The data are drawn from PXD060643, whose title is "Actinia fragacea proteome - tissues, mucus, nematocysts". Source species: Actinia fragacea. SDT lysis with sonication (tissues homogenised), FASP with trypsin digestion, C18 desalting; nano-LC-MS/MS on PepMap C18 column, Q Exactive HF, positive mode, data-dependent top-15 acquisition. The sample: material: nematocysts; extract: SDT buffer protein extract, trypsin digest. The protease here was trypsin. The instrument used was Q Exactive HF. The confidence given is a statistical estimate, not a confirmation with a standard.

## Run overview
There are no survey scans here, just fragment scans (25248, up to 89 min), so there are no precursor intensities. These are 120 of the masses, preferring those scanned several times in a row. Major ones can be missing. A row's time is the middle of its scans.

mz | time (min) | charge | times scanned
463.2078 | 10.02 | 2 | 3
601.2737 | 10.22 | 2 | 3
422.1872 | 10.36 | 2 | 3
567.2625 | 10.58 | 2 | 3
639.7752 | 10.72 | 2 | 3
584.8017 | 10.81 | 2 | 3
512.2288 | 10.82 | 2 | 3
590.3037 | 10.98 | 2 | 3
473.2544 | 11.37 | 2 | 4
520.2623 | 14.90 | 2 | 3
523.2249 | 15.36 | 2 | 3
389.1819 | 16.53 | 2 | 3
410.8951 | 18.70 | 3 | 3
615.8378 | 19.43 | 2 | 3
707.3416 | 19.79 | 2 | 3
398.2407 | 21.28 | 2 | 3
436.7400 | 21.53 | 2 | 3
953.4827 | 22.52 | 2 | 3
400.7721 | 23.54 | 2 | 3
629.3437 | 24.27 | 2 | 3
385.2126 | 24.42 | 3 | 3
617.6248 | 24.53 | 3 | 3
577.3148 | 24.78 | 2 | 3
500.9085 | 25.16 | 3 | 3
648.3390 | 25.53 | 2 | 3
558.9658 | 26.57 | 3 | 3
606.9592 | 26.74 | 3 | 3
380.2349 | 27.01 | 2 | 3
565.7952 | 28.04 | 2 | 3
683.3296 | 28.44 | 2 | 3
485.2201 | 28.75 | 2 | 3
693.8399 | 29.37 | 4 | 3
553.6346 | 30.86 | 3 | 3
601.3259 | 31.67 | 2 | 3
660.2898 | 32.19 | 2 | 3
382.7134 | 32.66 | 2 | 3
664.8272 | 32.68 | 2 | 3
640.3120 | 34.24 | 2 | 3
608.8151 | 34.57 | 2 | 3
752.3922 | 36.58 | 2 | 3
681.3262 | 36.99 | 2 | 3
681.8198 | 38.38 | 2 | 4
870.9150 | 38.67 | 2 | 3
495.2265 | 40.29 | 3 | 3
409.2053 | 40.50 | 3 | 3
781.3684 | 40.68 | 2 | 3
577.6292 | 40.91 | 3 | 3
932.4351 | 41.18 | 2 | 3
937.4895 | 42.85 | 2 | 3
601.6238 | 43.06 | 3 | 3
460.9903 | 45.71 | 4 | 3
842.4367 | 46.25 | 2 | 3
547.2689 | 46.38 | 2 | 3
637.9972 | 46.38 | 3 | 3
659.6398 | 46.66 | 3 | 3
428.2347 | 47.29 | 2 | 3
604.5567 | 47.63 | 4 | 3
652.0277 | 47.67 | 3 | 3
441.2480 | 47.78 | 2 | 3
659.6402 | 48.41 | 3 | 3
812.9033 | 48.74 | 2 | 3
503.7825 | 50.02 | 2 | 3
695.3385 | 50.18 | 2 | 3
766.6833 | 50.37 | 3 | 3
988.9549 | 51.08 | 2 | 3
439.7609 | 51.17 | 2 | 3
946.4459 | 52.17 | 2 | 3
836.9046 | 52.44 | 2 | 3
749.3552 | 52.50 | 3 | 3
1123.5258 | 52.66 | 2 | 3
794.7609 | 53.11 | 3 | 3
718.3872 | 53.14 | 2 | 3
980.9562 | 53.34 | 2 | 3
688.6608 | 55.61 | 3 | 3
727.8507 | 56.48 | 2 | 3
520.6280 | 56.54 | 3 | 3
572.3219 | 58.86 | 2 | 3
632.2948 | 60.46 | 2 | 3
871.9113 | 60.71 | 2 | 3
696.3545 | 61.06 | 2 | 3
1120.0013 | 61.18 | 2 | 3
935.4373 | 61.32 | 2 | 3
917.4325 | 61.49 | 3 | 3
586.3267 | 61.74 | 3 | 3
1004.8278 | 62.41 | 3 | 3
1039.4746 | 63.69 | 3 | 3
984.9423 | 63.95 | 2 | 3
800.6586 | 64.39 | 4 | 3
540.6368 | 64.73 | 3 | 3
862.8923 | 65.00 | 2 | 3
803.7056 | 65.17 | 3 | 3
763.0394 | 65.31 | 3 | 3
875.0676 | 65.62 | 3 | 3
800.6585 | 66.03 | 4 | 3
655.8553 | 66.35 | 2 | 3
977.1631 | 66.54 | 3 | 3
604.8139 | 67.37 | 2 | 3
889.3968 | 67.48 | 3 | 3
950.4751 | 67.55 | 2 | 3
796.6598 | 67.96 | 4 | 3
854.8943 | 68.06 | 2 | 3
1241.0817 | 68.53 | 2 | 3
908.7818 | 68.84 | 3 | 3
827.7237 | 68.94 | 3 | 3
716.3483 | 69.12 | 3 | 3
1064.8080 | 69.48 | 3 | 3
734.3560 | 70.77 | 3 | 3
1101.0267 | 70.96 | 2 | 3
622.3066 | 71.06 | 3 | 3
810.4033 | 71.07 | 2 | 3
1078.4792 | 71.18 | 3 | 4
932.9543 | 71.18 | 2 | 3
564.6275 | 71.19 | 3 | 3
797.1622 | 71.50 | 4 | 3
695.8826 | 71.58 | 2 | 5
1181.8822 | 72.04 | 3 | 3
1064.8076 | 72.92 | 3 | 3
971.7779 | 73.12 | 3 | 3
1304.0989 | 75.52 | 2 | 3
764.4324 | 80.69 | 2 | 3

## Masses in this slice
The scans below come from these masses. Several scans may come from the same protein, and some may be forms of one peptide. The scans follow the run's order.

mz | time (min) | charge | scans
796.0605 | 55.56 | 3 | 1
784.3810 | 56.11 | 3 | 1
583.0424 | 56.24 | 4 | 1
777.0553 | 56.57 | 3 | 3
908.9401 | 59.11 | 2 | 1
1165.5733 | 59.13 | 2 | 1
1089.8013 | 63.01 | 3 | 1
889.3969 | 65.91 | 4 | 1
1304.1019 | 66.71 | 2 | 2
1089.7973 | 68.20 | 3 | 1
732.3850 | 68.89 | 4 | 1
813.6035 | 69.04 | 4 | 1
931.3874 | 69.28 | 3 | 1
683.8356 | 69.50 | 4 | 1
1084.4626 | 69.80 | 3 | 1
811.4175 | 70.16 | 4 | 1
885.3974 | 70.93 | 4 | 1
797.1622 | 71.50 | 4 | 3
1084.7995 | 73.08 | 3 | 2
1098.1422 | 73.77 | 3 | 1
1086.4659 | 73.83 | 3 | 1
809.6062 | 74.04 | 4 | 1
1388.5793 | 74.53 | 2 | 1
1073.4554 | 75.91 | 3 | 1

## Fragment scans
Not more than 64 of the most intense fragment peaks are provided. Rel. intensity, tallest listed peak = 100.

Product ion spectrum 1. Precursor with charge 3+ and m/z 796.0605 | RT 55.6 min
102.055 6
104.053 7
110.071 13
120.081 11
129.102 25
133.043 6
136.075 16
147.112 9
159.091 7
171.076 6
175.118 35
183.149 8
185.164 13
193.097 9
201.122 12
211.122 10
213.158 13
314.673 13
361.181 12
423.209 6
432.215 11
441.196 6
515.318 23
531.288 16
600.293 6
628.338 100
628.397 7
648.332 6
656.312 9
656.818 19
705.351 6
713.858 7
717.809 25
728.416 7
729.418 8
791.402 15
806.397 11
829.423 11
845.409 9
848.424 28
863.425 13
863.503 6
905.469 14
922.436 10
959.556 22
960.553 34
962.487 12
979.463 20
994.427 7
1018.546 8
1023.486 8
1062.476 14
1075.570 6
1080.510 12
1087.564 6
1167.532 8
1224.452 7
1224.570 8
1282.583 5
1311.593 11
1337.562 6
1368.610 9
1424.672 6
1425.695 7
Explained peaks:
175.118	y1
361.181	y3
531.288	y5
628.338	y6
314.673	y6^2
791.402	y7
922.436	y8
1023.486	y9
1167.532	y11
1224.570	y12
1311.593	y13
1424.672	y14
648.332	b5
863.425	b7
432.215	b7^2
962.487	b8
1075.570	b9
845.409	b7-H2O
423.209	b7-H2O^2
185.164	int(VL-CO)
201.122	int(TV)
213.158	int(VL)
104.053	imm. M
136.075	imm. Y
Best match: K[+57.0215]DLYANTVLSGGSTMYPGIADR
Certainty: low, 55%
Other contenders: KD[+57.0215]LYANTVLSGGSTMYPGIADR (very low, 20%)
From: Actin, cytoplasmic-like (LOC116301916, A0A6P8IJM9, Actinia tenebrosa), if the peptide is right

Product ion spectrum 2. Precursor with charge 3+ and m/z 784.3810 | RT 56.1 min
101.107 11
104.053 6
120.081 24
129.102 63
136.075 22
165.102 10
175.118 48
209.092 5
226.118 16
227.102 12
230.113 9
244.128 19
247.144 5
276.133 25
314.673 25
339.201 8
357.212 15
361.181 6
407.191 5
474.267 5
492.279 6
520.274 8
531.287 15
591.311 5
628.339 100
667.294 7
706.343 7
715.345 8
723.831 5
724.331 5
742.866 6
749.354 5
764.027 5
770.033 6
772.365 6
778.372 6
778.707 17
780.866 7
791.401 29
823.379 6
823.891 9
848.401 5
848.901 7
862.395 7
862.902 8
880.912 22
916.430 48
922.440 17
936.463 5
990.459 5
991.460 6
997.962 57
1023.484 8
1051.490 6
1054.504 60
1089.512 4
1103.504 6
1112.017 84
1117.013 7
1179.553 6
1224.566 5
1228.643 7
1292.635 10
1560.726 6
Explained peaks: no assignments
Best match: no peptide assigned

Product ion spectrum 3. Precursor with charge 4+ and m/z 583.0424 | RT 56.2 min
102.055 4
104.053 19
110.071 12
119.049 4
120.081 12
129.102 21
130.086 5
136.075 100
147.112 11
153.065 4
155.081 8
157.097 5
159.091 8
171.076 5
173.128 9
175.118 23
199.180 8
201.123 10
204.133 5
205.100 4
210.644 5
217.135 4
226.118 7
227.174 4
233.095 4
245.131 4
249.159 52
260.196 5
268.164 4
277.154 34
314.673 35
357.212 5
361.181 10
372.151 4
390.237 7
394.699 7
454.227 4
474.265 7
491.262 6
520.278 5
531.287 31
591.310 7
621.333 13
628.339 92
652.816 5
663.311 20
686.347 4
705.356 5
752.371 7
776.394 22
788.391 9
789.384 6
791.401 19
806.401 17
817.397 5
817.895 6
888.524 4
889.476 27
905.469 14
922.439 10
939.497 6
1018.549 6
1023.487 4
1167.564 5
Explained peaks:
175.118	y1
361.181	y3
474.265	y4
531.287	y5
628.339	y6
314.673	y6^2
791.401	y7
922.439	y8
1023.487	y9
357.212	b3
520.278	b4
591.310	b5
705.356	b6
806.401	b7
905.469	b8
1018.549	b9
226.118	b2-H2O
788.391	b7-H2O
394.699	b7-H2O^2
155.081	int(PG)
173.128	int(TV-CO)
201.123	int(TV)
205.100	int(TM-CO)
233.095	int(TM)
249.159	int(LY-CO)
268.164	int(PGI)
277.154	int(LY)
454.227	int(PGIAD)
104.053	imm. M
136.075	imm. Y
Best match: KDLYANTVLSGGSTMYPGIADR
Certainty: high, 99%
Other contenders: n/a
From: Actin, cytoplasmic-like (LOC116301916, A0A6P8IJM9, Actinia tenebrosa)

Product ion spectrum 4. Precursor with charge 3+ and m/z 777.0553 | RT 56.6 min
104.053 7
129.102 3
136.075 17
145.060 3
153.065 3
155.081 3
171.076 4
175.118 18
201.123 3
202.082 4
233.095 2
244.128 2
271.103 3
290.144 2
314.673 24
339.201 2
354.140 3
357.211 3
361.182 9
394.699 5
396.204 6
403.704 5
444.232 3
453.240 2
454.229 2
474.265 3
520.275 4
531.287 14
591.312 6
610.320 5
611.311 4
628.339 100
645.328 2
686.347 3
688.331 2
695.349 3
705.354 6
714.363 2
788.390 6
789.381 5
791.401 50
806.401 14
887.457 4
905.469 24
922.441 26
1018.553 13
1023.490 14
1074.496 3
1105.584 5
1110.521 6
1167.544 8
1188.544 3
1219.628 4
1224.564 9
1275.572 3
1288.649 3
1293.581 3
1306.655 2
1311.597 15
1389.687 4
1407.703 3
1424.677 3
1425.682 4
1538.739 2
Same neutral mass as scan 3, in a different charge state and at about the same time. The peaks in common include that scan's y3, y4, y5, y6, y6^2, y7, y8 and y9.
Explained peaks:
175.118	y1
290.144	y2
361.182	y3
474.265	y4
531.287	y5
628.339	y6
314.673	y6^2
791.401	y7
396.204	y7^2
922.441	y8
1023.490	y9
1110.521	y10
1167.544	y11
1224.564	y12
1311.597	y13
1424.677	y14
244.128	b2
357.211	b3
520.275	b4
591.312	b5
705.354	b6
806.401	b7
403.704	b7^2
905.469	b8
453.240	b8^2
1018.553	b9
1105.584	b10
1219.628	b12
610.320	b12^2
1306.655	b13
1407.703	b14
1538.739	b15
611.311	y6-NH3
1293.581	y13-H2O
339.201	b3-H2O
688.331	b6-NH3
788.390	b7-H2O
789.381	b7-NH3
394.699	b7-H2O^2
887.457	b8-H2O
444.232	b8-H2O^2
1288.649	b13-H2O
1389.687	b14-H2O
695.349	b14-H2O^2
145.060	int(SG)
155.081	int(PG)
201.123	int(TV)
202.082	int(SGG)
233.095	int(TM)
454.229	int(PGIAD)
104.053	imm. M
136.075	imm. Y
1425.682	y14 iso1
Best match: KDLYANTVLSGGSTMYPGIADR
Certainty: high, 99%
Other contenders: n/a
From: Actin, cytoplasmic-like (LOC116301916, A0A6P8IJM9, Actinia tenebrosa)

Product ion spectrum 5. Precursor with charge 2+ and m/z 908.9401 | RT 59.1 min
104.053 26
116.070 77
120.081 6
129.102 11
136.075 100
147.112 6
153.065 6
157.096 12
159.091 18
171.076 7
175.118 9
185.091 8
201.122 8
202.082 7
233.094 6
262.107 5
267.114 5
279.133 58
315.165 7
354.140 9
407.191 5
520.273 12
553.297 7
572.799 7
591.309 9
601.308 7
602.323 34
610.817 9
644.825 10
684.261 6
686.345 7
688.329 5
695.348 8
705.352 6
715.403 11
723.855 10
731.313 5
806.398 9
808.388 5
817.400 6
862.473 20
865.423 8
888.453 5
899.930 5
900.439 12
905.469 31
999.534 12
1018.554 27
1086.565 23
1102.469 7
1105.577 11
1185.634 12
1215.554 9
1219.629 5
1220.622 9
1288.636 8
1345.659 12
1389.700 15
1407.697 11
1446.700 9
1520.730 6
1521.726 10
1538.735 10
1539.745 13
Against scan 3, the neutral mass is about 512.27 Da lighter. The peaks in common include scan 3's b4, b5, b6, b7, b8 and b9. Shifted by that mass: that scan's y7 to 279.133 (y2 here).
Explained peaks:
116.070	y1
279.133	y2
520.273	b4
591.309	b5
705.352	b6
806.398	b7
905.469	b8
1018.554	b9
1105.577	b10
553.297	b10^2
1219.629	b12
1407.697	b14
1538.735	b15
688.329	b6-NH3
888.453	b8-NH3
572.799	b11-H2O^2
601.308	b12-H2O^2
1288.636	b13-H2O
644.825	b13-H2O^2
1389.700	b14-H2O
695.348	b14-H2O^2
1520.730	b15-H2O
1521.726	b15-NH3
899.930	parent-H2O^2
900.439	parent-NH3^2
201.122	int(TV)
202.082	int(SGG)
233.094	int(TM)
315.165	int(NTV)
104.053	imm. M
136.075	imm. Y
1539.745	b15 iso1
Best match: KDLYANTVLSGGSTMYP
Certainty: high, 99%
Other contenders: n/a
From: Actin, cytoplasmic-like (LOC116301916, A0A6P8IJM9, Actinia tenebrosa)

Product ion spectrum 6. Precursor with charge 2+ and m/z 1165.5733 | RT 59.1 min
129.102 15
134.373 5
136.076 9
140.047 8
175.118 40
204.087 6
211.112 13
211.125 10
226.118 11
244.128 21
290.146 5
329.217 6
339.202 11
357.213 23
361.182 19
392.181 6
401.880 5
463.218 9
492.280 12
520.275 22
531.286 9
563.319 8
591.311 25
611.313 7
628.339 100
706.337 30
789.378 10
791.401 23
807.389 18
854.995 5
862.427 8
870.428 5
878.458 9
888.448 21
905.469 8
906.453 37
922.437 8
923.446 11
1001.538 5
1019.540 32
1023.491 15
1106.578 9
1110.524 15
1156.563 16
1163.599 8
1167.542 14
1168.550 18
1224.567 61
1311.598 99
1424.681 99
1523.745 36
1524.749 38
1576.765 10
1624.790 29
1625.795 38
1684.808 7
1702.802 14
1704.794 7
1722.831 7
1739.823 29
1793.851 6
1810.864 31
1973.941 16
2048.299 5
Relative to scan 4, this peptide measures about 0.99 Da heavier. Shared peaks include that scan's y7, y8, y9, y10, y11, y12, y13 and y14. Moved by the same mass: scan 4's b6 to 706.337, b7 to 807.389, b8 to 906.453, b9 to 1019.540, b10 to 1106.578.
Explained peaks:
175.118	y1
290.146	y2
361.182	y3
531.286	y5
628.339	y6
791.401	y7
922.437	y8
1023.491	y9
1110.524	y10
1167.542	y11
1224.567	y12
1311.598	y13
1424.681	y14
1523.745	y15
1624.790	y16
1739.823	y17
1810.864	y18
1973.941	y19
244.128	b2
357.213	b3
520.275	b4
591.311	b5
706.337	b6
807.389	b7
906.453	b8
1019.540	b9
1106.578	b10
1163.599	b11
1702.802	b16
611.313	y6-NH3
1793.851	y18-NH3
226.118	b2-H2O
339.202	b3-H2O
789.378	b7-H2O
888.448	b8-H2O
1001.538	b9-H2O
329.217	a3
492.280	a4
563.319	a5
878.458	a8
1156.563	parent-H2O^2
392.181	int(DLY)
463.218	int(DLYA)
136.076	imm. Y
1168.550	y11 iso1
1524.749	y15 iso1
1625.795	y16 iso1
Best match: KDLYAN[+0.9840]TVLSGGSTMYPGIADR
Certainty: high, 99%
Other contenders: n/a
From: Actin, cytoplasmic-like (LOC116301916, A0A6P8IJM9, Actinia tenebrosa)

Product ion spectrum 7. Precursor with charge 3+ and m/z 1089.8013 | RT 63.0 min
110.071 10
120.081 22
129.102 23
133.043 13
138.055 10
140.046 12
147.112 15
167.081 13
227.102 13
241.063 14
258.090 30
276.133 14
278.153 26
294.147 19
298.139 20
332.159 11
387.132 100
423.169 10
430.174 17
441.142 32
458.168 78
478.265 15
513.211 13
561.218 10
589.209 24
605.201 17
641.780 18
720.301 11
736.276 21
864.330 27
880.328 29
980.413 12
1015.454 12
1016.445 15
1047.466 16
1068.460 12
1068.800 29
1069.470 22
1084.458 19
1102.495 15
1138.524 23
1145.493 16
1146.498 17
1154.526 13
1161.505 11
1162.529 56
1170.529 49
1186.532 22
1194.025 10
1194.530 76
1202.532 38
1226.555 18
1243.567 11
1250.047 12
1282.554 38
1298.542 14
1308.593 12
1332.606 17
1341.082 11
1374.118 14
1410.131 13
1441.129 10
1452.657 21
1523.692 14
Explained peaks:
147.112	y1
278.153	y2
478.265	y4
1016.445	y8
1145.493	y9
1282.554	y10
641.780	y10^2
1452.657	y12
1523.692	y13
1102.495	y19^2
1194.530	y21^2
1441.129	y25^2
258.090	b2
387.132	b3
458.168	b4
605.201	b5
880.328	b7
129.102	y1-H2O
1162.529	y21-CH4SO^2
1250.047	y22-NH3^2
133.043	a1
430.174	a4
1068.460	parent-CH4SO^3
227.102	int(PE)
276.133	int(FQ)
298.139	int(PEA)
332.159	int(PSF)
423.169	int(M[+15.9949]FQ)
720.301	int(PEAM[+15.9949]FQ)
110.071	imm. H
120.081	imm. F
1068.800	parent-CH4SO^3 iso1
1146.498	y9 iso1
Best match: C[+57.0215]PEAM[+15.9949]FQPSFLGM[+15.9949]ESAGIHETC[+57.0215]YNSIMK
Certainty: fairly high, 95%
Other contenders: n/a
From: Actin, cytoplasmic-like (LOC116301916, A0A6P8IJM9, Actinia tenebrosa)

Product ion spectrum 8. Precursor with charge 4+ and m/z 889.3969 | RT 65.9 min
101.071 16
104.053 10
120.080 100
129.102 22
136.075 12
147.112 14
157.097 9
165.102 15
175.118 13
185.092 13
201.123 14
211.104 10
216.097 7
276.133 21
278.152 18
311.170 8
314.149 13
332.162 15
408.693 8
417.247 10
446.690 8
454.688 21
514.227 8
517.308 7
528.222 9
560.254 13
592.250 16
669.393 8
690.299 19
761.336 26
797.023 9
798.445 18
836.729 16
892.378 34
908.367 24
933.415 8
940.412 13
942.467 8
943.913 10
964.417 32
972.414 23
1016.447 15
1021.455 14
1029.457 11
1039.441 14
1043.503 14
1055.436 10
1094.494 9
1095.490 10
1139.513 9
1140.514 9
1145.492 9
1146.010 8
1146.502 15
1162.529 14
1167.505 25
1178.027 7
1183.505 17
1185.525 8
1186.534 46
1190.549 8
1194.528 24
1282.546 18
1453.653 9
Relative to scan 7, the neutral mass is about 287.18 Da heavier. The peaks in common include scan 7's y1, y2, y8, y9 and y10.
Explained peaks:
147.112	y1
278.152	y2
1016.447	y8
1145.492	y9
1282.546	y10
964.417	y17^2
1094.494	y19^2
1186.534	y21^2
690.299	b5
761.336	b6
908.367	b7
454.688	b7^2
1055.436	b8
528.222	b8^2
1183.505	b9
592.250	b9^2
129.102	y1-H2O
1178.027	y21-NH3^2
1185.525	parent^3
157.097	int(PS-CO)
185.092	int(PS)
201.123	int(SI)
216.097	int(SAG)
276.133	int(FQ)
314.149	int(PSF-H2O)
332.162	int(PSF)
101.071	imm. Q
104.053	imm. M
120.080	imm. F
136.075	imm. Y
Best match: FRC[+57.0215]PEAM[+15.9949]FQPSFLGMESAGIHETC[+57.0215]YNSIMK
Certainty: fairly high, 90%
Other contenders: n/a
From: Actin, cytoplasmic-like (LOC116301916, A0A6P8IJM9, Actinia tenebrosa)

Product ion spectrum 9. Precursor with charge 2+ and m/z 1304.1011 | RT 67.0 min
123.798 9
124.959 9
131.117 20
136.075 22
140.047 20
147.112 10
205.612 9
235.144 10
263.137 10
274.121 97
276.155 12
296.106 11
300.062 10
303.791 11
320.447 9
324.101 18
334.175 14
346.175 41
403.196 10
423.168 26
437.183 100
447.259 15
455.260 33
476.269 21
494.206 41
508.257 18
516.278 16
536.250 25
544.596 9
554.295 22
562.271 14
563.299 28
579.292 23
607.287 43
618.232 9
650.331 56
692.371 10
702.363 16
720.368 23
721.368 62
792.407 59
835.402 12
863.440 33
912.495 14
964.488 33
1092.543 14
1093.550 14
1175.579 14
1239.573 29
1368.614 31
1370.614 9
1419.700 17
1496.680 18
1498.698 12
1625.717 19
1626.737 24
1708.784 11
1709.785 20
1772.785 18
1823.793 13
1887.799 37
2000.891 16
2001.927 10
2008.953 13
Explained peaks:
147.112	y1
276.155	y2
476.269	y4
563.299	y5
650.331	y6
721.368	y7
792.407	y8
863.440	y9
964.488	y10
1092.543	y11
1496.680	y14
1625.717	y15
1772.785	y16
1887.799	y17
2000.891	y18
274.121	b2
437.183	b3
536.250	b4
607.287	b5
720.368	b6
835.402	b7
1239.573	b10
1368.614	b11
1175.579	y12-CH4SO
1708.784	y16-CH4SO
702.363	b6-H2O
508.257	a4
579.292	a5
692.371	a6
235.144	int(YV-CO)
263.137	int(YV)
296.106	int(C[+57.0215]Y-CO)
324.101	int(C[+57.0215]Y)
334.175	int(YVA)
423.168	int(C[+57.0215]YV)
447.259	int(YVAL)
494.206	int(C[+57.0215]YVA)
136.075	imm. Y
1093.550	y11 iso1
1709.785	y16-CH4SO iso1
Best match: LC[+57.0215]YVALDFEQEM[+15.9949]QTAAASSSLEK
Certainty: high, 99%
Other contenders: n/a
From: Actin, cytoplasmic-like (LOC116301916, A0A6P8IJM9, Actinia tenebrosa)

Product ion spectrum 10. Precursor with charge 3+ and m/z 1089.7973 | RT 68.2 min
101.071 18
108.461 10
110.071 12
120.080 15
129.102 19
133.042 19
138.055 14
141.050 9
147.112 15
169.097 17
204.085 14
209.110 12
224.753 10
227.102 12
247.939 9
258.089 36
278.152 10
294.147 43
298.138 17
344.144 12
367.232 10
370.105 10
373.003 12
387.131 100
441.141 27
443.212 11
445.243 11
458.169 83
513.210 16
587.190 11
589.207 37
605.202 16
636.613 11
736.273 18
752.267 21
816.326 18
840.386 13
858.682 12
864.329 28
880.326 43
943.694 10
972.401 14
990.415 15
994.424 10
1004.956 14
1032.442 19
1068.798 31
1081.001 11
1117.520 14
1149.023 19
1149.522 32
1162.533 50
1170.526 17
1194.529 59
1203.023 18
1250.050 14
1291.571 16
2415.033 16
Same precursor as scan 7, but 5 min later. A modification may sit on another residue here, which would move the fragments between the two sites. Shared peaks include scan 7's b2, b3, b4, b5, b7, y1 and y21^2.
Explained peaks:
147.112	y1
294.147	y2
1032.442	y8
1194.529	y21^2
258.089	b2
387.131	b3
458.169	b4
605.202	b5
752.267	b6
880.326	b7
129.102	y1-H2O
1162.533	y21-CH4SO^2
1250.050	y22-NH3^2
587.190	b5-H2O
816.326	b7-CH4SO
133.042	a1
227.102	int(PE)
298.138	int(PEA)
445.243	int(PSFL)
101.071	imm. Q
110.071	imm. H
120.080	imm. F
Best match: C[+57.0215]PEAM[+15.9949]FQPSFLGMESAGIHETC[+57.0215]YNSIM[+15.9949]K
Certainty: fairly high, 85%
Other contenders: C[+57.0215]PEAM[+15.9949]FQPSFLGM[+15.9949]ESAGIHETC[+57.0215]YNSIMK (very low, 5%)
From: Actin, cytoplasmic-like (LOC116301916, A0A6P8IJM9, Actinia tenebrosa)

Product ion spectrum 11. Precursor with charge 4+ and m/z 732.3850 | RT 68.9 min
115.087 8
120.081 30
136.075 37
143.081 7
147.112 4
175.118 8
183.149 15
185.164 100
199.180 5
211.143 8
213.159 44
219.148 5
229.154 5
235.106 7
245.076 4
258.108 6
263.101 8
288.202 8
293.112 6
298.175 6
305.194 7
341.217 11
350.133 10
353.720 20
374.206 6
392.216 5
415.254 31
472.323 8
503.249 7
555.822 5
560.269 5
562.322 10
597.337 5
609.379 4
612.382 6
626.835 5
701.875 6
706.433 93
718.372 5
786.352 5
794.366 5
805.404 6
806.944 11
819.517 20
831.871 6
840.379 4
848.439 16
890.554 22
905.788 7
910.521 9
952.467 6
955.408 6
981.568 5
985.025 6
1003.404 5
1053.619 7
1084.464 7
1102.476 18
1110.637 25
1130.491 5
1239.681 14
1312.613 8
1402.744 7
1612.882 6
Explained peaks:
175.118	y1
288.202	y2
472.323	y4
609.379	y5
305.194	y5^2
706.433	y6
353.720	y6^2
819.517	y7
890.554	y8
1053.619	y9
1110.637	y10
555.822	y10^2
1239.681	y11
1402.744	y12
701.875	y12^2
1612.882	y14
806.944	y14^2
213.159	b2
185.164	a2
183.149	int(PI-CO)
211.143	int(PI)
235.106	int(YA)
263.101	int(FD)
293.112	int(YE)
298.175	int(TVP)
350.133	int(FDS)
374.206	int(PIY)
503.249	int(PIYE)
560.269	int(PIYEG)
120.081	imm. F
136.075	imm. Y
Best match: IVFDSGDGVSHTVPIYEGYALPHAILR
Certainty: high, 99%
Other contenders: n/a
From: Actin, cytoplasmic-like (LOC116301916, A0A6P8IJM9, Actinia tenebrosa)

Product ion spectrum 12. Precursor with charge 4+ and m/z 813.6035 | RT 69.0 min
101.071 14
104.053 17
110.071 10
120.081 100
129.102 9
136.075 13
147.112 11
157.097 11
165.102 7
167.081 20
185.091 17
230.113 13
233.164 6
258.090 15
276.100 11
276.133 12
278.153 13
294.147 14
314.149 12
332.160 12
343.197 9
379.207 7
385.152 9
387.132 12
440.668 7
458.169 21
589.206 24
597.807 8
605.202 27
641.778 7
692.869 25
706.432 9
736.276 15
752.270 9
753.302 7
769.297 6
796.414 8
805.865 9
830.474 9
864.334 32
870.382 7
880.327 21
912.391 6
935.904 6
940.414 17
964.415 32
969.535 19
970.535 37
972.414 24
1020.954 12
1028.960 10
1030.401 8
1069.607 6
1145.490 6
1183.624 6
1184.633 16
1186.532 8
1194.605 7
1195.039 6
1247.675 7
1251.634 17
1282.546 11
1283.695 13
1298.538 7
Relative to scan 10, the neutral mass is about 15.99 Da lighter. Recurring here: that scan's b2, b3, b4, b5, b6, b7 and y1. Moved by the same mass, divided by the ion's charge: scan 10's y21^2 to 1186.532.
Explained peaks:
147.112	y1
278.153	y2
1145.490	y9
1282.546	y10
641.778	y10^2
805.865	y14^2
870.382	y15^2
935.904	y16^2
964.415	y17^2
1020.954	y18^2
1186.532	y21^2
258.090	b2
387.132	b3
458.169	b4
605.202	b5
752.270	b6
880.327	b7
129.102	y1-H2O
157.097	int(PS-CO)
167.081	int(PS-H2O)
185.091	int(PS)
276.133	int(FQ)
314.149	int(PSF-H2O)
332.160	int(PSF)
379.207	int(AGIH)
101.071	imm. Q
104.053	imm. M
110.071	imm. H
120.081	imm. F
136.075	imm. Y
Best match: C[+57.0215]PEAM[+15.9949]FQPSFLGMESAGIHETC[+57.0215]YNSIMK
Certainty: high, 98%
Other contenders: n/a
From: Actin, cytoplasmic-like (LOC116301916, A0A6P8IJM9, Actinia tenebrosa)
Apparently also in the isolation window: TGAIVDVPVGEELLGR, 2+, precursor 812.95. Ions: b3 230.113, b4 343.197, y9 969.535, y11 1183.624

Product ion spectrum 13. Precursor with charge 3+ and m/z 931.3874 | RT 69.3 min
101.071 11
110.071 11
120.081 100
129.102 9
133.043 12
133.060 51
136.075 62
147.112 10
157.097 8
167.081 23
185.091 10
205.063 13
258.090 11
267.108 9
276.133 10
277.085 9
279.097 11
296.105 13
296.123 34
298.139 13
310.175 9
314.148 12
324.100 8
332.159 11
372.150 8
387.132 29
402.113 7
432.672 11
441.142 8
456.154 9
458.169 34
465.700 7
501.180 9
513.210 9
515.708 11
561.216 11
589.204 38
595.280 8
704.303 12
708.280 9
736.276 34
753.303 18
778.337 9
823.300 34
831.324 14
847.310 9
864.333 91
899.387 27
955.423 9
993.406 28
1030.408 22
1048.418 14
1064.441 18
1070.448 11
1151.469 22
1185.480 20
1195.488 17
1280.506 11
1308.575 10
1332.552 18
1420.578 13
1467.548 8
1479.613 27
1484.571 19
Relative to scan 12, the neutral mass is about 459.24 Da lighter. Recurring here: that scan's b2, b3 and b4. Shifted by that mass: scan 12's y10 to 823.300 (y6 here).
Explained peaks:
133.060	y1
296.123	y2
456.154	y3
823.300	y6
993.406	y8
1064.441	y9
1151.469	y10
1280.506	y11
1484.571	y13
258.090	b2
387.132	b3
458.169	b4
589.204	b5
736.276	b6
864.333	b7
1048.418	b9
1195.488	b10
1308.575	b11
279.097	y2-NH3
1420.578	y13-CH4SO
1467.548	y13-NH3
847.310	b7-NH3
1030.408	b9-H2O
133.043	a1
561.216	a5
708.280	a6
157.097	int(PS-CO)
167.081	int(PS-H2O)
185.091	int(PS)
205.063	int(GM[+15.9949])
267.108	int(HE)
276.133	int(FQ)
277.085	int(M[+15.9949]E)
296.105	int(C[+57.0215]Y-CO)
298.139	int(PEA)
314.148	int(PSF-H2O)
324.100	int(C[+57.0215]Y)
332.159	int(PSF)
704.303	int(PEAMFQ)
101.071	imm. Q
110.071	imm. H
120.081	imm. F
136.075	imm. Y
Best match: C[+57.0215]PEAMFQPSFLGM[+15.9949]ESAGIHETC[+57.0215]YN
Certainty: high, 99%
Other contenders: n/a
From: Actin, cytoplasmic-like (LOC116301916, A0A6P8IJM9, Actinia tenebrosa)

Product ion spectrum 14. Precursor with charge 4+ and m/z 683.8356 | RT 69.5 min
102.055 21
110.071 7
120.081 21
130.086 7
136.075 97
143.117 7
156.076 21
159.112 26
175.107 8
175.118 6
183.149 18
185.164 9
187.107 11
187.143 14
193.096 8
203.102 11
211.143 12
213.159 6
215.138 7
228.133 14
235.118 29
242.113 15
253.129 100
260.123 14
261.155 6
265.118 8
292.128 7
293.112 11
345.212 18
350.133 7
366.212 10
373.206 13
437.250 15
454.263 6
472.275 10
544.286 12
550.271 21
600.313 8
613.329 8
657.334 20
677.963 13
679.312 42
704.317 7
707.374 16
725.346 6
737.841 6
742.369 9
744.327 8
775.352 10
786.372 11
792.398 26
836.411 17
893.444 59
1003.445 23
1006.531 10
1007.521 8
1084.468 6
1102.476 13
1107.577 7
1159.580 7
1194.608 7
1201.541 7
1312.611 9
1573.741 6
Explained peaks:
156.076	y1
253.129	y2
366.212	y3
437.250	y4
600.313	y5
657.334	y6
786.372	y7
1159.580	y10
792.398	y14^2
203.102	b2
260.123	b3
373.206	b4
472.275	b5
737.841	b15^2
1573.741	b16
235.118	y2-H2O
242.113	b3-H2O
454.263	b5-H2O
175.107	a2
345.212	a4
159.112	int(VS-CO)
183.149	int(PI-CO)
185.164	int(IV-CO)
187.107	int(VS)
211.143	int(PI)
213.159	int(IV)
265.118	int(YE-CO)
292.128	int(GYA)
293.112	int(YE)
350.133	int(FDS)
102.055	imm. E
110.071	imm. H
120.081	imm. F
136.075	imm. Y
Best match: TTGIVFDSGDGVSHTVPIYEGYALPH
Certainty: high, 99%
Other contenders: n/a
From: Actin, cytoplasmic-like (LOC116301916, A0A6P8IJM9, Actinia tenebrosa)

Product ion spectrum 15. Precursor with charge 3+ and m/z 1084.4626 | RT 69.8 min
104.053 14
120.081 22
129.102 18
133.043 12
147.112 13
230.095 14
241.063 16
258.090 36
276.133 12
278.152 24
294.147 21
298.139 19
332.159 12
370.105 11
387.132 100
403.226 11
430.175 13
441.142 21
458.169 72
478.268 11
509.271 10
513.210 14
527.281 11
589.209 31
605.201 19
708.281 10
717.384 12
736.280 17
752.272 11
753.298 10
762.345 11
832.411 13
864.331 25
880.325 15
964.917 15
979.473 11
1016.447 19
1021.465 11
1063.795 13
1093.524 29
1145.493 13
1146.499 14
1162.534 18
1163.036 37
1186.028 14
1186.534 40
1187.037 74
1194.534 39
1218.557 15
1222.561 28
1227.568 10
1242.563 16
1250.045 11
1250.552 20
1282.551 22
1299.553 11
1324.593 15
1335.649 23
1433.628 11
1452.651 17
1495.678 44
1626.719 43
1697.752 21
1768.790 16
Same neutral mass as scan 12, at another charge. A modification may sit on another residue here, which would move the fragments between the two sites. The peaks in common include scan 12's b2, b3, b4, y1, y2, y9 and y10.
Explained peaks:
147.112	y1
278.152	y2
478.268	y4
1016.447	y8
1145.493	y9
1282.551	y10
1452.651	y12
762.345	y13^2
1194.534	y21^2
258.090	b2
387.132	b3
458.169	b4
589.209	b5
736.280	b6
864.331	b7
129.102	y1-H2O
1162.534	y21-CH4SO^2
1186.028	y21-NH3^2
1250.045	y22-NH3^2
133.043	a1
230.095	a2
430.175	a4
708.281	a6
298.139	int(PEA)
332.159	int(PSF)
104.053	imm. M
120.081	imm. F
1146.499	y9 iso1
1163.036	y21-CH4SO^2 iso1
1250.552	y22-NH3^2 iso1
Best match: C[+57.0215]PEAMFQPSFLGM[+15.9949]ESAGIHETC[+57.0215]YNSIMK
Certainty: low, 55%
Other contenders: C[+57.0215]PEAM[+15.9949]FQPSFLGMESAGIHETC[+57.0215]YNSIMK (very low, 35%)
From: Actin, cytoplasmic-like (LOC116301916, A0A6P8IJM9, Actinia tenebrosa)

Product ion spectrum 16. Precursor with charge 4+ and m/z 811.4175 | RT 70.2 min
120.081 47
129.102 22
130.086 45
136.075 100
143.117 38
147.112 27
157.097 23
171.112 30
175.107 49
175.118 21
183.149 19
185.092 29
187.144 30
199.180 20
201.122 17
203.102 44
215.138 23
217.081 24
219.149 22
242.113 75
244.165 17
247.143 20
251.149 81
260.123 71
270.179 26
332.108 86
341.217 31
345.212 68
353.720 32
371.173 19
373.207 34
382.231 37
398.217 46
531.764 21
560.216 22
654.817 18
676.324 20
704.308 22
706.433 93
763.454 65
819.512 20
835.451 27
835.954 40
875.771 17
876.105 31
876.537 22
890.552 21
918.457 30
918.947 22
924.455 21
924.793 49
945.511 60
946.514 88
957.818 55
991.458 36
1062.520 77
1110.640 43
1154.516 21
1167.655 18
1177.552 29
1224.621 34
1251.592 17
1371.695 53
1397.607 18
Explained peaks:
175.118	y1
763.454	y6
382.231	y6^2
876.537	y7
1110.640	y9
1167.655	y10
835.451	y14^2
203.102	b2
260.123	b3
373.207	b4
185.092	b2-H2O
242.113	b3-H2O
175.107	a2
345.212	a4
270.179	int(GIV)
120.081	imm. F
136.075	imm. Y
835.954	y14^2 iso1
Best match: TTGIVFDSGDGVSHTVPIYEGYALPH[+57.0215]AILR
Certainty: very low, 15%
Other contenders: TTGIVFDSGDGVSHTVPIYE[+57.0215]GYALPHAILR (very low, 10%)
From: Actin, cytoplasmic-like (LOC116301916, A0A6P8IJM9, Actinia tenebrosa), if the peptide is right

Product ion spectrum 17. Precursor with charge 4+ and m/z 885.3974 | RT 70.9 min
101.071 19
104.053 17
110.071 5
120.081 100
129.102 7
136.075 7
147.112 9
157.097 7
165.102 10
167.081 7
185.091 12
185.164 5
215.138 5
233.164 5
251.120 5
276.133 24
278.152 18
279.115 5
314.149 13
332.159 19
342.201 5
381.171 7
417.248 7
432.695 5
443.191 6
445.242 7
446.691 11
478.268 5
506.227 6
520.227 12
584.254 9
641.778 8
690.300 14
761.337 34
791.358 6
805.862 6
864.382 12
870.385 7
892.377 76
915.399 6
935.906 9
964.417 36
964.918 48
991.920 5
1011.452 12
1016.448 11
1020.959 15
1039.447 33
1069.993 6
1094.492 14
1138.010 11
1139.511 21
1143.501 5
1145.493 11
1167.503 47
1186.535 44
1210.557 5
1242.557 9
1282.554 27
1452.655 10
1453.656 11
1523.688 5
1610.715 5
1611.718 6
Relative to scan 8, this peptide measures about 16.00 Da lighter. Recurring here: that scan's y1, y2, y8, y9, y10, y17^2, y19^2 and y21^2. Shifted by that mass, divided by the ion's charge: that scan's b7 to 892.377, b7^2 to 446.691, b8 to 1039.447, b8^2 to 520.227, b9 to 1167.503.
Explained peaks:
147.112	y1
278.152	y2
478.268	y4
915.399	y7
1016.448	y8
1145.493	y9
1282.554	y10
641.778	y10^2
1452.655	y12
1523.688	y13
1610.715	y14
805.862	y14^2
870.385	y15^2
935.906	y16^2
964.417	y17^2
1020.959	y18^2
1094.492	y19^2
1138.010	y20^2
1186.535	y21^2
791.358	y21^3
690.300	b5
761.337	b6
381.171	b6^2
892.377	b7
446.691	b7^2
1039.447	b8
520.227	b8^2
1167.503	b9
584.254	b9^2
964.918	b16^2
129.102	y1-H2O
864.382	a7
1011.452	a8
1139.511	a9
157.097	int(PS-CO)
167.081	int(PS-H2O)
185.091	int(PS)
251.120	int(MF-CO)
276.133	int(FQ)
279.115	int(MF)
314.149	int(PSF-H2O)
332.159	int(PSF)
445.242	int(PSFL)
101.071	imm. Q
104.053	imm. M
110.071	imm. H
120.081	imm. F
136.075	imm. Y
1453.656	y12 iso1
1611.718	y14 iso1
Best match: FRC[+57.0215]PEAMFQPSFLGMESAGIHETC[+57.0215]YNSIMK
Certainty: high, 99%
Other contenders: n/a
From: Actin, cytoplasmic-like (LOC116301916, A0A6P8IJM9, Actinia tenebrosa)

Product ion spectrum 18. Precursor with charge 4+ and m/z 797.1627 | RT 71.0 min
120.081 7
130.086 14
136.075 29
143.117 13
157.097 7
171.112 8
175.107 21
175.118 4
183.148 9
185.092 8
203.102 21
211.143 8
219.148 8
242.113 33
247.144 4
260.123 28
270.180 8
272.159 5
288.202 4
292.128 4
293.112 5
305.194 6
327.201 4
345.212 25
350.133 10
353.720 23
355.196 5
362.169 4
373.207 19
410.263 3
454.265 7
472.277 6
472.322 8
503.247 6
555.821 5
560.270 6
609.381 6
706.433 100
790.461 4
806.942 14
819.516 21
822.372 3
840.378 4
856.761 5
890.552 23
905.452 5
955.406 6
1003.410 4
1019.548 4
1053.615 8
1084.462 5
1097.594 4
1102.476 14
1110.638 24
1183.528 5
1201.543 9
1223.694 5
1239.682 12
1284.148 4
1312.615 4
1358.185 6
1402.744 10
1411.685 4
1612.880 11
Against scan 11, this peptide measures about 259.11 Da heavier. Recurring here: that scan's y8, y9, y10, y10^2, y11, y12, y14 and y14^2. Shifted by that mass: that scan's b2 to 472.277 (b5 here).
Explained peaks:
175.118	y1
288.202	y2
472.322	y4
609.381	y5
305.194	y5^2
706.433	y6
353.720	y6^2
819.516	y7
410.263	y7^2
890.552	y8
1053.615	y9
1110.638	y10
555.821	y10^2
1239.682	y11
1402.744	y12
1612.880	y14
806.942	y14^2
1284.148	y24^2
203.102	b2
260.123	b3
373.207	b4
472.277	b5
185.092	b2-H2O
242.113	b3-H2O
355.196	b4-H2O
454.265	b5-H2O
175.107	a2
345.212	a4
143.117	int(GI-CO)
157.097	int(GV)
171.112	int(GI)
183.148	int(PI-CO)
211.143	int(PI)
219.148	int(VF-CO)
247.144	int(VF)
270.180	int(GIV)
272.159	int(TGI)
292.128	int(GYA)
293.112	int(YE)
350.133	int(FDS)
362.169	int(VFD)
503.247	int(PIYE)
560.270	int(PIYEG)
120.081	imm. F
136.075	imm. Y
Best match: TTGIVFDSGDGVSHTVPIYEGYALPHAILR
Certainty: high, 99%
Other contenders: n/a
From: Actin, cytoplasmic-like (LOC116301916, A0A6P8IJM9, Actinia tenebrosa)

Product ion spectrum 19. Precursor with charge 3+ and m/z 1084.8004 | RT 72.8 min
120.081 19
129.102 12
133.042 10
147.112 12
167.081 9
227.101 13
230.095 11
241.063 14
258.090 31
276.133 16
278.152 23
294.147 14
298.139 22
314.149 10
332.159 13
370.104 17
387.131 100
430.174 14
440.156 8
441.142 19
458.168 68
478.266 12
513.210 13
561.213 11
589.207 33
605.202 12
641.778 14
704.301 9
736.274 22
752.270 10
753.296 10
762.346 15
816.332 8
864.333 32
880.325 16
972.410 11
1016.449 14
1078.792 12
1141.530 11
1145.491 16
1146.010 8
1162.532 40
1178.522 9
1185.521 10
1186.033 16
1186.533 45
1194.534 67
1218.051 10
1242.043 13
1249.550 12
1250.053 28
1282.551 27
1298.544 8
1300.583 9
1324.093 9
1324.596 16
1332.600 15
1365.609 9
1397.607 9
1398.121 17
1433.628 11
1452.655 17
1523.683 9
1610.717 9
Explained peaks:
147.112	y1
278.152	y2
478.266	y4
1016.449	y8
1145.491	y9
1282.551	y10
641.778	y10^2
1452.655	y12
1523.683	y13
762.346	y13^2
1610.717	y14
972.410	y17^2
1146.010	y20^2
1194.534	y21^2
1397.607	y24^2
258.090	b2
387.131	b3
458.168	b4
589.207	b5
736.274	b6
864.333	b7
129.102	y1-H2O
1162.532	y21-CH4SO^2
1185.521	y21-H2O^2
1249.550	y22-H2O^2
1250.053	y22-NH3^2
1365.609	y24-CH4SO^2
440.156	b4-H2O
133.042	a1
230.095	a2
430.174	a4
561.213	a5
1078.792	parent-NH3^3
227.101	int(PE)
276.133	int(FQ)
298.139	int(PEA)
314.149	int(PSF-H2O)
332.159	int(PSF)
704.301	int(PEAMFQ)
120.081	imm. F
1186.033	y21-H2O^2 iso1
1186.533	y21-H2O^2 iso2
1398.121	y24^2 iso1
Best match: C[+57.0215]PEAMFQPSFLGM[+15.9949]ESAGIHETC[+57.0215]YNSIMK isolated at M+1
Certainty: medium, 80%
Other contenders: C[+57.0215]PEAMFQ[+0.9840]PSFLGM[+15.9949]ESAGIHETC[+57.0215]YNSIMK (very low, 10%)
From: Actin, cytoplasmic-like (LOC116301916, A0A6P8IJM9, Actinia tenebrosa)

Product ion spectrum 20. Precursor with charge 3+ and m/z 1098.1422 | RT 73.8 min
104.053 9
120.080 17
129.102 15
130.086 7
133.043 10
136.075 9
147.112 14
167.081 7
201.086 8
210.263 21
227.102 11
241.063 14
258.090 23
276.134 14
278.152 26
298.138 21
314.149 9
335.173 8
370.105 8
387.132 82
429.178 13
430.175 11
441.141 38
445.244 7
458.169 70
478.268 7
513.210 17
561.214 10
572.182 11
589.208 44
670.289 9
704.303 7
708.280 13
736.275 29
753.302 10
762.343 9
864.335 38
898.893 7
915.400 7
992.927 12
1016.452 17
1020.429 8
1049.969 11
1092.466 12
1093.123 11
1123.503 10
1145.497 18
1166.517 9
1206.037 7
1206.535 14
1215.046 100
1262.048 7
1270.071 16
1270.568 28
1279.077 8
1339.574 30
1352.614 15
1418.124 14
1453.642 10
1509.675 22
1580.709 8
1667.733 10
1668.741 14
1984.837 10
Against scan 7, this peptide measures about 25.02 Da heavier. Shared peaks include that scan's b2, b3, b4, y1, y2, y4, y8 and y9. Moved by the same mass, divided by the ion's charge: that scan's y25^2 to 1453.642.
Explained peaks:
147.112	y1
278.152	y2
478.268	y4
915.400	y7
1016.452	y8
1145.497	y9
1339.574	y10
670.289	y10^2
1509.675	y12
1580.709	y13
1667.733	y14
898.893	y15^2
1984.837	y17
992.927	y17^2
1166.517	y20^2
1215.046	y21^2
1279.077	y22^2
1352.614	y23^2
1418.124	y24^2
1453.642	y25^2
258.090	b2
387.132	b3
458.169	b4
589.208	b5
736.275	b6
864.335	b7
129.102	y1-H2O
130.086	y1-NH3
1206.037	y21-H2O^2
1206.535	y21-NH3^2
1270.071	y22-H2O^2
1270.568	y22-NH3^2
133.043	a1
430.175	a4
561.214	a5
708.280	a6
1092.466	parent-NH3^3
201.086	int(EA)
227.102	int(PE)
276.134	int(FQ)
298.138	int(PEA)
429.178	int(PEAM)
445.244	int(PSFL)
704.303	int(PEAMFQ)
104.053	imm. M
120.080	imm. F
136.075	imm. Y
1668.741	y14 iso1
Best match: C[+57.0215]PEAMFQPSFLGMESAGIH[+57.0215]ETC[+57.0215]YNSIMK
Certainty: fairly high, 90%
Other contenders: n/a
From: Actin, cytoplasmic-like (LOC116301916, A0A6P8IJM9, Actinia tenebrosa)

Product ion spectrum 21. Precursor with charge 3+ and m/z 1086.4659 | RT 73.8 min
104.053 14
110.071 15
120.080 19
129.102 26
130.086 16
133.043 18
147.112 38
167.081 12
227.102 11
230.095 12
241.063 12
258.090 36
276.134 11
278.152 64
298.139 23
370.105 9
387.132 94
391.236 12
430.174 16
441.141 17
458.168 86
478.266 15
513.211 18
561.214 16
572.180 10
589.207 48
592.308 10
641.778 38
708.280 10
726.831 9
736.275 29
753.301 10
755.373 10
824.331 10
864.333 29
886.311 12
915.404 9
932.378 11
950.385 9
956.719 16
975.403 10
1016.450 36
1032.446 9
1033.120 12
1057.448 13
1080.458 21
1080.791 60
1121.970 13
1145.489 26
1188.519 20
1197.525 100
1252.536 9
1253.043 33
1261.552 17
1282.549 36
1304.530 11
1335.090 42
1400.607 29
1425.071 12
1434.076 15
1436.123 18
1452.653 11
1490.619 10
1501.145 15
Against scan 20, the neutral mass is about 35.03 Da lighter. Shared peaks include that scan's b6, b7, y1, y2, y4, y7, y8 and y9. Moved by the same mass, divided by the ion's charge: that scan's y17^2 to 975.403, y21^2 to 1197.525, y22^2 to 1261.552, y23^2 to 1335.090, y24^2 to 1400.607.
Explained peaks:
147.112	y1
278.152	y2
391.236	y3
478.266	y4
592.308	y5
755.373	y6
915.404	y7
1016.450	y8
1145.489	y9
1282.549	y10
641.778	y10^2
1452.653	y12
726.831	y12^2
975.403	y17^2
1197.525	y21^2
1261.552	y22^2
1335.090	y23^2
1400.607	y24^2
1436.123	y25^2
1033.120	y27^3
258.090	b2
387.132	b3
458.168	b4
589.207	b5
736.275	b6
864.333	b7
1434.076	b25^2
1490.619	b26^2
129.102	y1-H2O
130.086	y1-NH3
1188.519	y21-H2O^2
1253.043	y22-NH3^2
1425.071	b25-H2O^2
133.043	a1
230.095	a2
430.174	a4
561.214	a5
708.280	a6
1080.458	parent-H2O^3
1080.791	parent-NH3^3
227.102	int(PE)
276.134	int(FQ)
298.139	int(PEA)
370.105	int(ME[+21.9819]S)
441.141	int(ME[+21.9819]SA)
104.053	imm. M
110.071	imm. H
120.080	imm. F
Best match: C[+57.0215]PEAMFQPSFLGMESAGIHETC[+57.0215]YNSIMK + a sodium ion in place of a proton (+21.982 Da) (site open)
Certainty: fairly high, 90%
Other contenders: n/a
From: Actin, cytoplasmic-like (LOC116301916, A0A6P8IJM9, Actinia tenebrosa)

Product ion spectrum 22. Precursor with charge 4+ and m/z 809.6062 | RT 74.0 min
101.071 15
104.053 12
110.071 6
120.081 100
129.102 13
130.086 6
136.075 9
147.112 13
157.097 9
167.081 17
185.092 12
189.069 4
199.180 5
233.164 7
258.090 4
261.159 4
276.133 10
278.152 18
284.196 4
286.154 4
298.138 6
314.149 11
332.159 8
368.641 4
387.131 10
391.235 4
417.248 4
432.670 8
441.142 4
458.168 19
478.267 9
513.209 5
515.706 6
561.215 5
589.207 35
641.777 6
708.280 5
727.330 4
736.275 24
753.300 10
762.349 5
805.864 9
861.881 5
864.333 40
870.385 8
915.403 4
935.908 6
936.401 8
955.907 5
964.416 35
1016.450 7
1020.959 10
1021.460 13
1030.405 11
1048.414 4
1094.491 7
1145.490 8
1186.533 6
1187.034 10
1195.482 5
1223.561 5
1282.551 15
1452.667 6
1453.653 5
Compared with scan 20, this peptide measures about 57.01 Da lighter. Recurring here: scan 20's b6, b7, y1, y2, y4, y7, y8 and y9. Moved by the same mass, divided by the ion's charge: scan 20's y10 to 1282.551, y10^2 to 641.777, y15^2 to 870.385, y17^2 to 964.416, y21^2 to 1186.533.
Explained peaks:
147.112	y1
278.152	y2
391.235	y3
478.267	y4
915.403	y7
1016.450	y8
1145.490	y9
1282.551	y10
641.777	y10^2
762.349	y13^2
805.864	y14^2
870.385	y15^2
935.908	y16^2
964.416	y17^2
1020.959	y18^2
1094.491	y19^2
1186.533	y21^2
258.090	b2
387.131	b3
458.168	b4
589.207	b5
736.275	b6
864.333	b7
1048.414	b9
1195.482	b10
129.102	y1-H2O
130.086	y1-NH3
861.881	y15-NH3^2
955.907	y17-NH3^2
1030.405	b9-H2O
561.215	a5
708.280	a6
157.097	int(PS-CO)
167.081	int(PS-H2O)
185.092	int(PS)
189.069	int(GM)
233.164	int(FL-CO)
261.159	int(FL)
276.133	int(FQ)
298.138	int(PEA)
314.149	int(PSF-H2O)
332.159	int(PSF)
101.071	imm. Q
104.053	imm. M
110.071	imm. H
120.081	imm. F
136.075	imm. Y
1021.460	y18^2 iso1
1187.034	y21^2 iso1
Best match: C[+57.0215]PEAMFQPSFLGMESAGIHETC[+57.0215]YNSIMK
Certainty: high, 98%
Other contenders: n/a
From: Actin, cytoplasmic-like (LOC116301916, A0A6P8IJM9, Actinia tenebrosa)

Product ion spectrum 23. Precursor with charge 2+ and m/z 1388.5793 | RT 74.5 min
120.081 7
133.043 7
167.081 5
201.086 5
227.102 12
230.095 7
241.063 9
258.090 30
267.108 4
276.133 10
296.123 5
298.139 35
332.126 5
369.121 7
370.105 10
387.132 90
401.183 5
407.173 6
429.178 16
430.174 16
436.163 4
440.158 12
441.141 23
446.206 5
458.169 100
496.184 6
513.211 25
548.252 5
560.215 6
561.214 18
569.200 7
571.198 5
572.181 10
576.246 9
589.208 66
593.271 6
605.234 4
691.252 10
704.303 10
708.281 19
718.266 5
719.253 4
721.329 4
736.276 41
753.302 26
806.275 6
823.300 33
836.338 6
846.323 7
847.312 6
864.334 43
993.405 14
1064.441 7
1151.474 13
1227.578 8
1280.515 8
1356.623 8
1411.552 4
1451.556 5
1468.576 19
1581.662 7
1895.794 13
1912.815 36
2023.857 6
Against scan 13, this peptide measures about 16.00 Da lighter. The peaks in common include scan 13's b6, b7, y2, y6, y8, y9, y10 and y11. Shifted by that mass: scan 13's y13 to 1468.576.
Explained peaks:
296.123	y2
823.300	y6
993.405	y8
1064.441	y9
1151.474	y10
1280.515	y11
1411.552	y12
1468.576	y13
1581.662	y14
1912.815	y17
258.090	b2
387.132	b3
458.169	b4
589.208	b5
736.276	b6
864.334	b7
806.275	y6-NH3
1451.556	y13-NH3
1895.794	y17-NH3
2023.857	y18-NH3
369.121	b3-H2O
440.158	b4-H2O
571.198	b5-H2O
718.266	b6-H2O
846.323	b7-H2O
847.312	b7-NH3
133.043	a1
230.095	a2
430.174	a4
561.214	a5
708.281	a6
836.338	a7
201.086	int(EA)
227.102	int(PE)
267.108	int(HE)
276.133	int(FQ)
298.139	int(PEA)
332.126	int(EAM)
407.173	int(MFQ)
429.178	int(PEAM)
576.246	int(PEAMF)
704.303	int(PEAMFQ)
120.081	imm. F
Best match: C[+57.0215]PEAMFQPSFLGMESAGIHETC[+57.0215]YN
Certainty: high, 99%
Other contenders: n/a
From: Actin, cytoplasmic-like (LOC116301916, A0A6P8IJM9, Actinia tenebrosa)

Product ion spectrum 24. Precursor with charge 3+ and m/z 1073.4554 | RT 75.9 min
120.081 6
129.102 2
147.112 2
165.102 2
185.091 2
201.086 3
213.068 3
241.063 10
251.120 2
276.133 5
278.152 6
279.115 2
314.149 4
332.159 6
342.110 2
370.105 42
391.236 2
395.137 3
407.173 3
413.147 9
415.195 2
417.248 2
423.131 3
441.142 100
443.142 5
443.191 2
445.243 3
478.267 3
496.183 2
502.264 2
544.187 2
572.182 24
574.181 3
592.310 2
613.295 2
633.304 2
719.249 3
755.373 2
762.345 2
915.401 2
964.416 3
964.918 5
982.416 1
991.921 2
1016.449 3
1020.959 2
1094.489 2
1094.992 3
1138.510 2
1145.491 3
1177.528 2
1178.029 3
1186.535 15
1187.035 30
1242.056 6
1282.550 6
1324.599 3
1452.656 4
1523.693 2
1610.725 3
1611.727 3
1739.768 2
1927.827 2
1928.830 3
Explained peaks:
147.112	y1
278.152	y2
391.236	y3
478.267	y4
592.310	y5
755.373	y6
915.401	y7
1016.449	y8
1145.491	y9
1282.550	y10
1452.656	y12
1523.693	y13
762.345	y13^2
1610.725	y14
1739.768	y15
1927.827	y17
964.416	y17^2
1020.959	y18^2
1094.489	y19^2
1186.535	y21^2
241.063	b2
370.105	b3
441.142	b4
572.182	b5
719.249	b6
129.102	y1-H2O
1177.528	y21-H2O^2
1178.029	y21-NH3^2
1242.056	y22-NH3^2
423.131	b4-H2O
213.068	a2
342.110	a3
413.147	a4
544.187	a5
185.091	int(PS)
201.086	int(EA)
251.120	int(MF-CO)
276.133	int(FQ)
279.115	int(MF)
314.149	int(PSF-H2O)
332.159	int(PSF)
407.173	int(MFQ)
445.243	int(PSFL)
502.264	int(PSFLG)
633.304	int(PSFLGM)
120.081	imm. F
964.918	y17^2 iso1
1094.992	y19^2 iso1
1187.035	y21^2 iso1
1611.727	y14 iso1
1928.830	y17 iso1
Best match: C[+39.9949]PEAMFQPSFLGMESAGIHETC[+57.0215]YNSIMK
Certainty: low, 40%
Other contenders: n/a
From: Actin, cytoplasmic-like (LOC116301916, A0A6P8IJM9, Actinia tenebrosa), if the peptide is right

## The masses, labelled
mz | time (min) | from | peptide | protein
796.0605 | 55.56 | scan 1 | K[+57.0215]DLYANTVLSGGSTMYPGIADR (uncertain) | Actin, cytoplasmic-like (A0A6P8IJM9), if the peptide is right
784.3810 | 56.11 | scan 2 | not assigned | -
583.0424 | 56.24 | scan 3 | KDLYANTVLSGGSTMYPGIADR | Actin, cytoplasmic-like (A0A6P8IJM9)
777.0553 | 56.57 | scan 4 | KDLYANTVLSGGSTMYPGIADR | Actin, cytoplasmic-like (A0A6P8IJM9)
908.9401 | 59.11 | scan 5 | KDLYANTVLSGGSTMYP | Actin, cytoplasmic-like (A0A6P8IJM9)
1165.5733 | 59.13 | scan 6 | KDLYAN[+0.9840]TVLSGGSTMYPGIADR | Actin, cytoplasmic-like (A0A6P8IJM9)
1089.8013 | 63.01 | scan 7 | C[+57.0215]PEAM[+15.9949]FQPSFLGM[+15.9949]ESAGIHETC[+57.0215]YNSIMK | Actin, cytoplasmic-like (A0A6P8IJM9)
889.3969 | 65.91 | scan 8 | FRC[+57.0215]PEAM[+15.9949]FQPSFLGMESAGIHETC[+57.0215]YNSIMK | Actin, cytoplasmic-like (A0A6P8IJM9)
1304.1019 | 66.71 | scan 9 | LC[+57.0215]YVALDFEQEM[+15.9949]QTAAASSSLEK | Actin, cytoplasmic-like (A0A6P8IJM9)
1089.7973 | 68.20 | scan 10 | C[+57.0215]PEAM[+15.9949]FQPSFLGMESAGIHETC[+57.0215]YNSIM[+15.9949]K (site uncertain) | Actin, cytoplasmic-like (A0A6P8IJM9)
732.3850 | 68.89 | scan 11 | IVFDSGDGVSHTVPIYEGYALPHAILR | Actin, cytoplasmic-like (A0A6P8IJM9)
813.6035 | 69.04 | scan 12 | C[+57.0215]PEAM[+15.9949]FQPSFLGMESAGIHETC[+57.0215]YNSIMK | Actin, cytoplasmic-like (A0A6P8IJM9)
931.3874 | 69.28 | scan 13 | C[+57.0215]PEAMFQPSFLGM[+15.9949]ESAGIHETC[+57.0215]YN | Actin, cytoplasmic-like (A0A6P8IJM9)
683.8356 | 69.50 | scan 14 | TTGIVFDSGDGVSHTVPIYEGYALPH | Actin, cytoplasmic-like (A0A6P8IJM9)
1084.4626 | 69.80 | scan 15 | C[+57.0215]PEAMFQPSFLGM[+15.9949]ESAGIHETC[+57.0215]YNSIMK (site uncertain) | Actin, cytoplasmic-like (A0A6P8IJM9)
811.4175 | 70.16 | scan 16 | TTGIVFDSGDGVSHTVPIYEGYALPH[+57.0215]AILR (only a guess) | Actin, cytoplasmic-like (A0A6P8IJM9), if the peptide is right
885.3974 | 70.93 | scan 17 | FRC[+57.0215]PEAMFQPSFLGMESAGIHETC[+57.0215]YNSIMK | Actin, cytoplasmic-like (A0A6P8IJM9)
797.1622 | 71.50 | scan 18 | TTGIVFDSGDGVSHTVPIYEGYALPHAILR | Actin, cytoplasmic-like (A0A6P8IJM9)
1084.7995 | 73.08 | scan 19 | C[+57.0215]PEAMFQPSFLGM[+15.9949]ESAGIHETC[+57.0215]YNSIMK isolated at M+1 (uncertain) | Actin, cytoplasmic-like (A0A6P8IJM9)
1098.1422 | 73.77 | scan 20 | C[+57.0215]PEAMFQPSFLGMESAGIH[+57.0215]ETC[+57.0215]YNSIMK | Actin, cytoplasmic-like (A0A6P8IJM9)
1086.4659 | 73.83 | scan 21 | C[+57.0215]PEAMFQPSFLGMESAGIHETC[+57.0215]YNSIMK and a sodium ion in place of a proton (+21.982 Da), position not fixed by the fragments | Actin, cytoplasmic-like (A0A6P8IJM9)
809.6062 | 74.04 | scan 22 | C[+57.0215]PEAMFQPSFLGMESAGIHETC[+57.0215]YNSIMK | Actin, cytoplasmic-like (A0A6P8IJM9)
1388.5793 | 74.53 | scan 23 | C[+57.0215]PEAMFQPSFLGMESAGIHETC[+57.0215]YN | Actin, cytoplasmic-like (A0A6P8IJM9)
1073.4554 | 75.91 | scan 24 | C[+39.9949]PEAMFQPSFLGMESAGIHETC[+57.0215]YNSIMK (only a guess) | Actin, cytoplasmic-like (A0A6P8IJM9), if the peptide is right

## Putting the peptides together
- Scans 3, 4, 5, 6, 7, 8, 9, 10, 11, 12, 13, 14, 15, 17, 18, 19, 20, 21, 22 and 23: 9 peptides of Actin, cytoplasmic-like (LOC116301916, A0A6P8IJM9, Actinia tenebrosa). These scans cover residues 149-178, 217-239, 256-285 and 292-313 of its 376 residues. Scans 1, 16 and 24 may belong here too.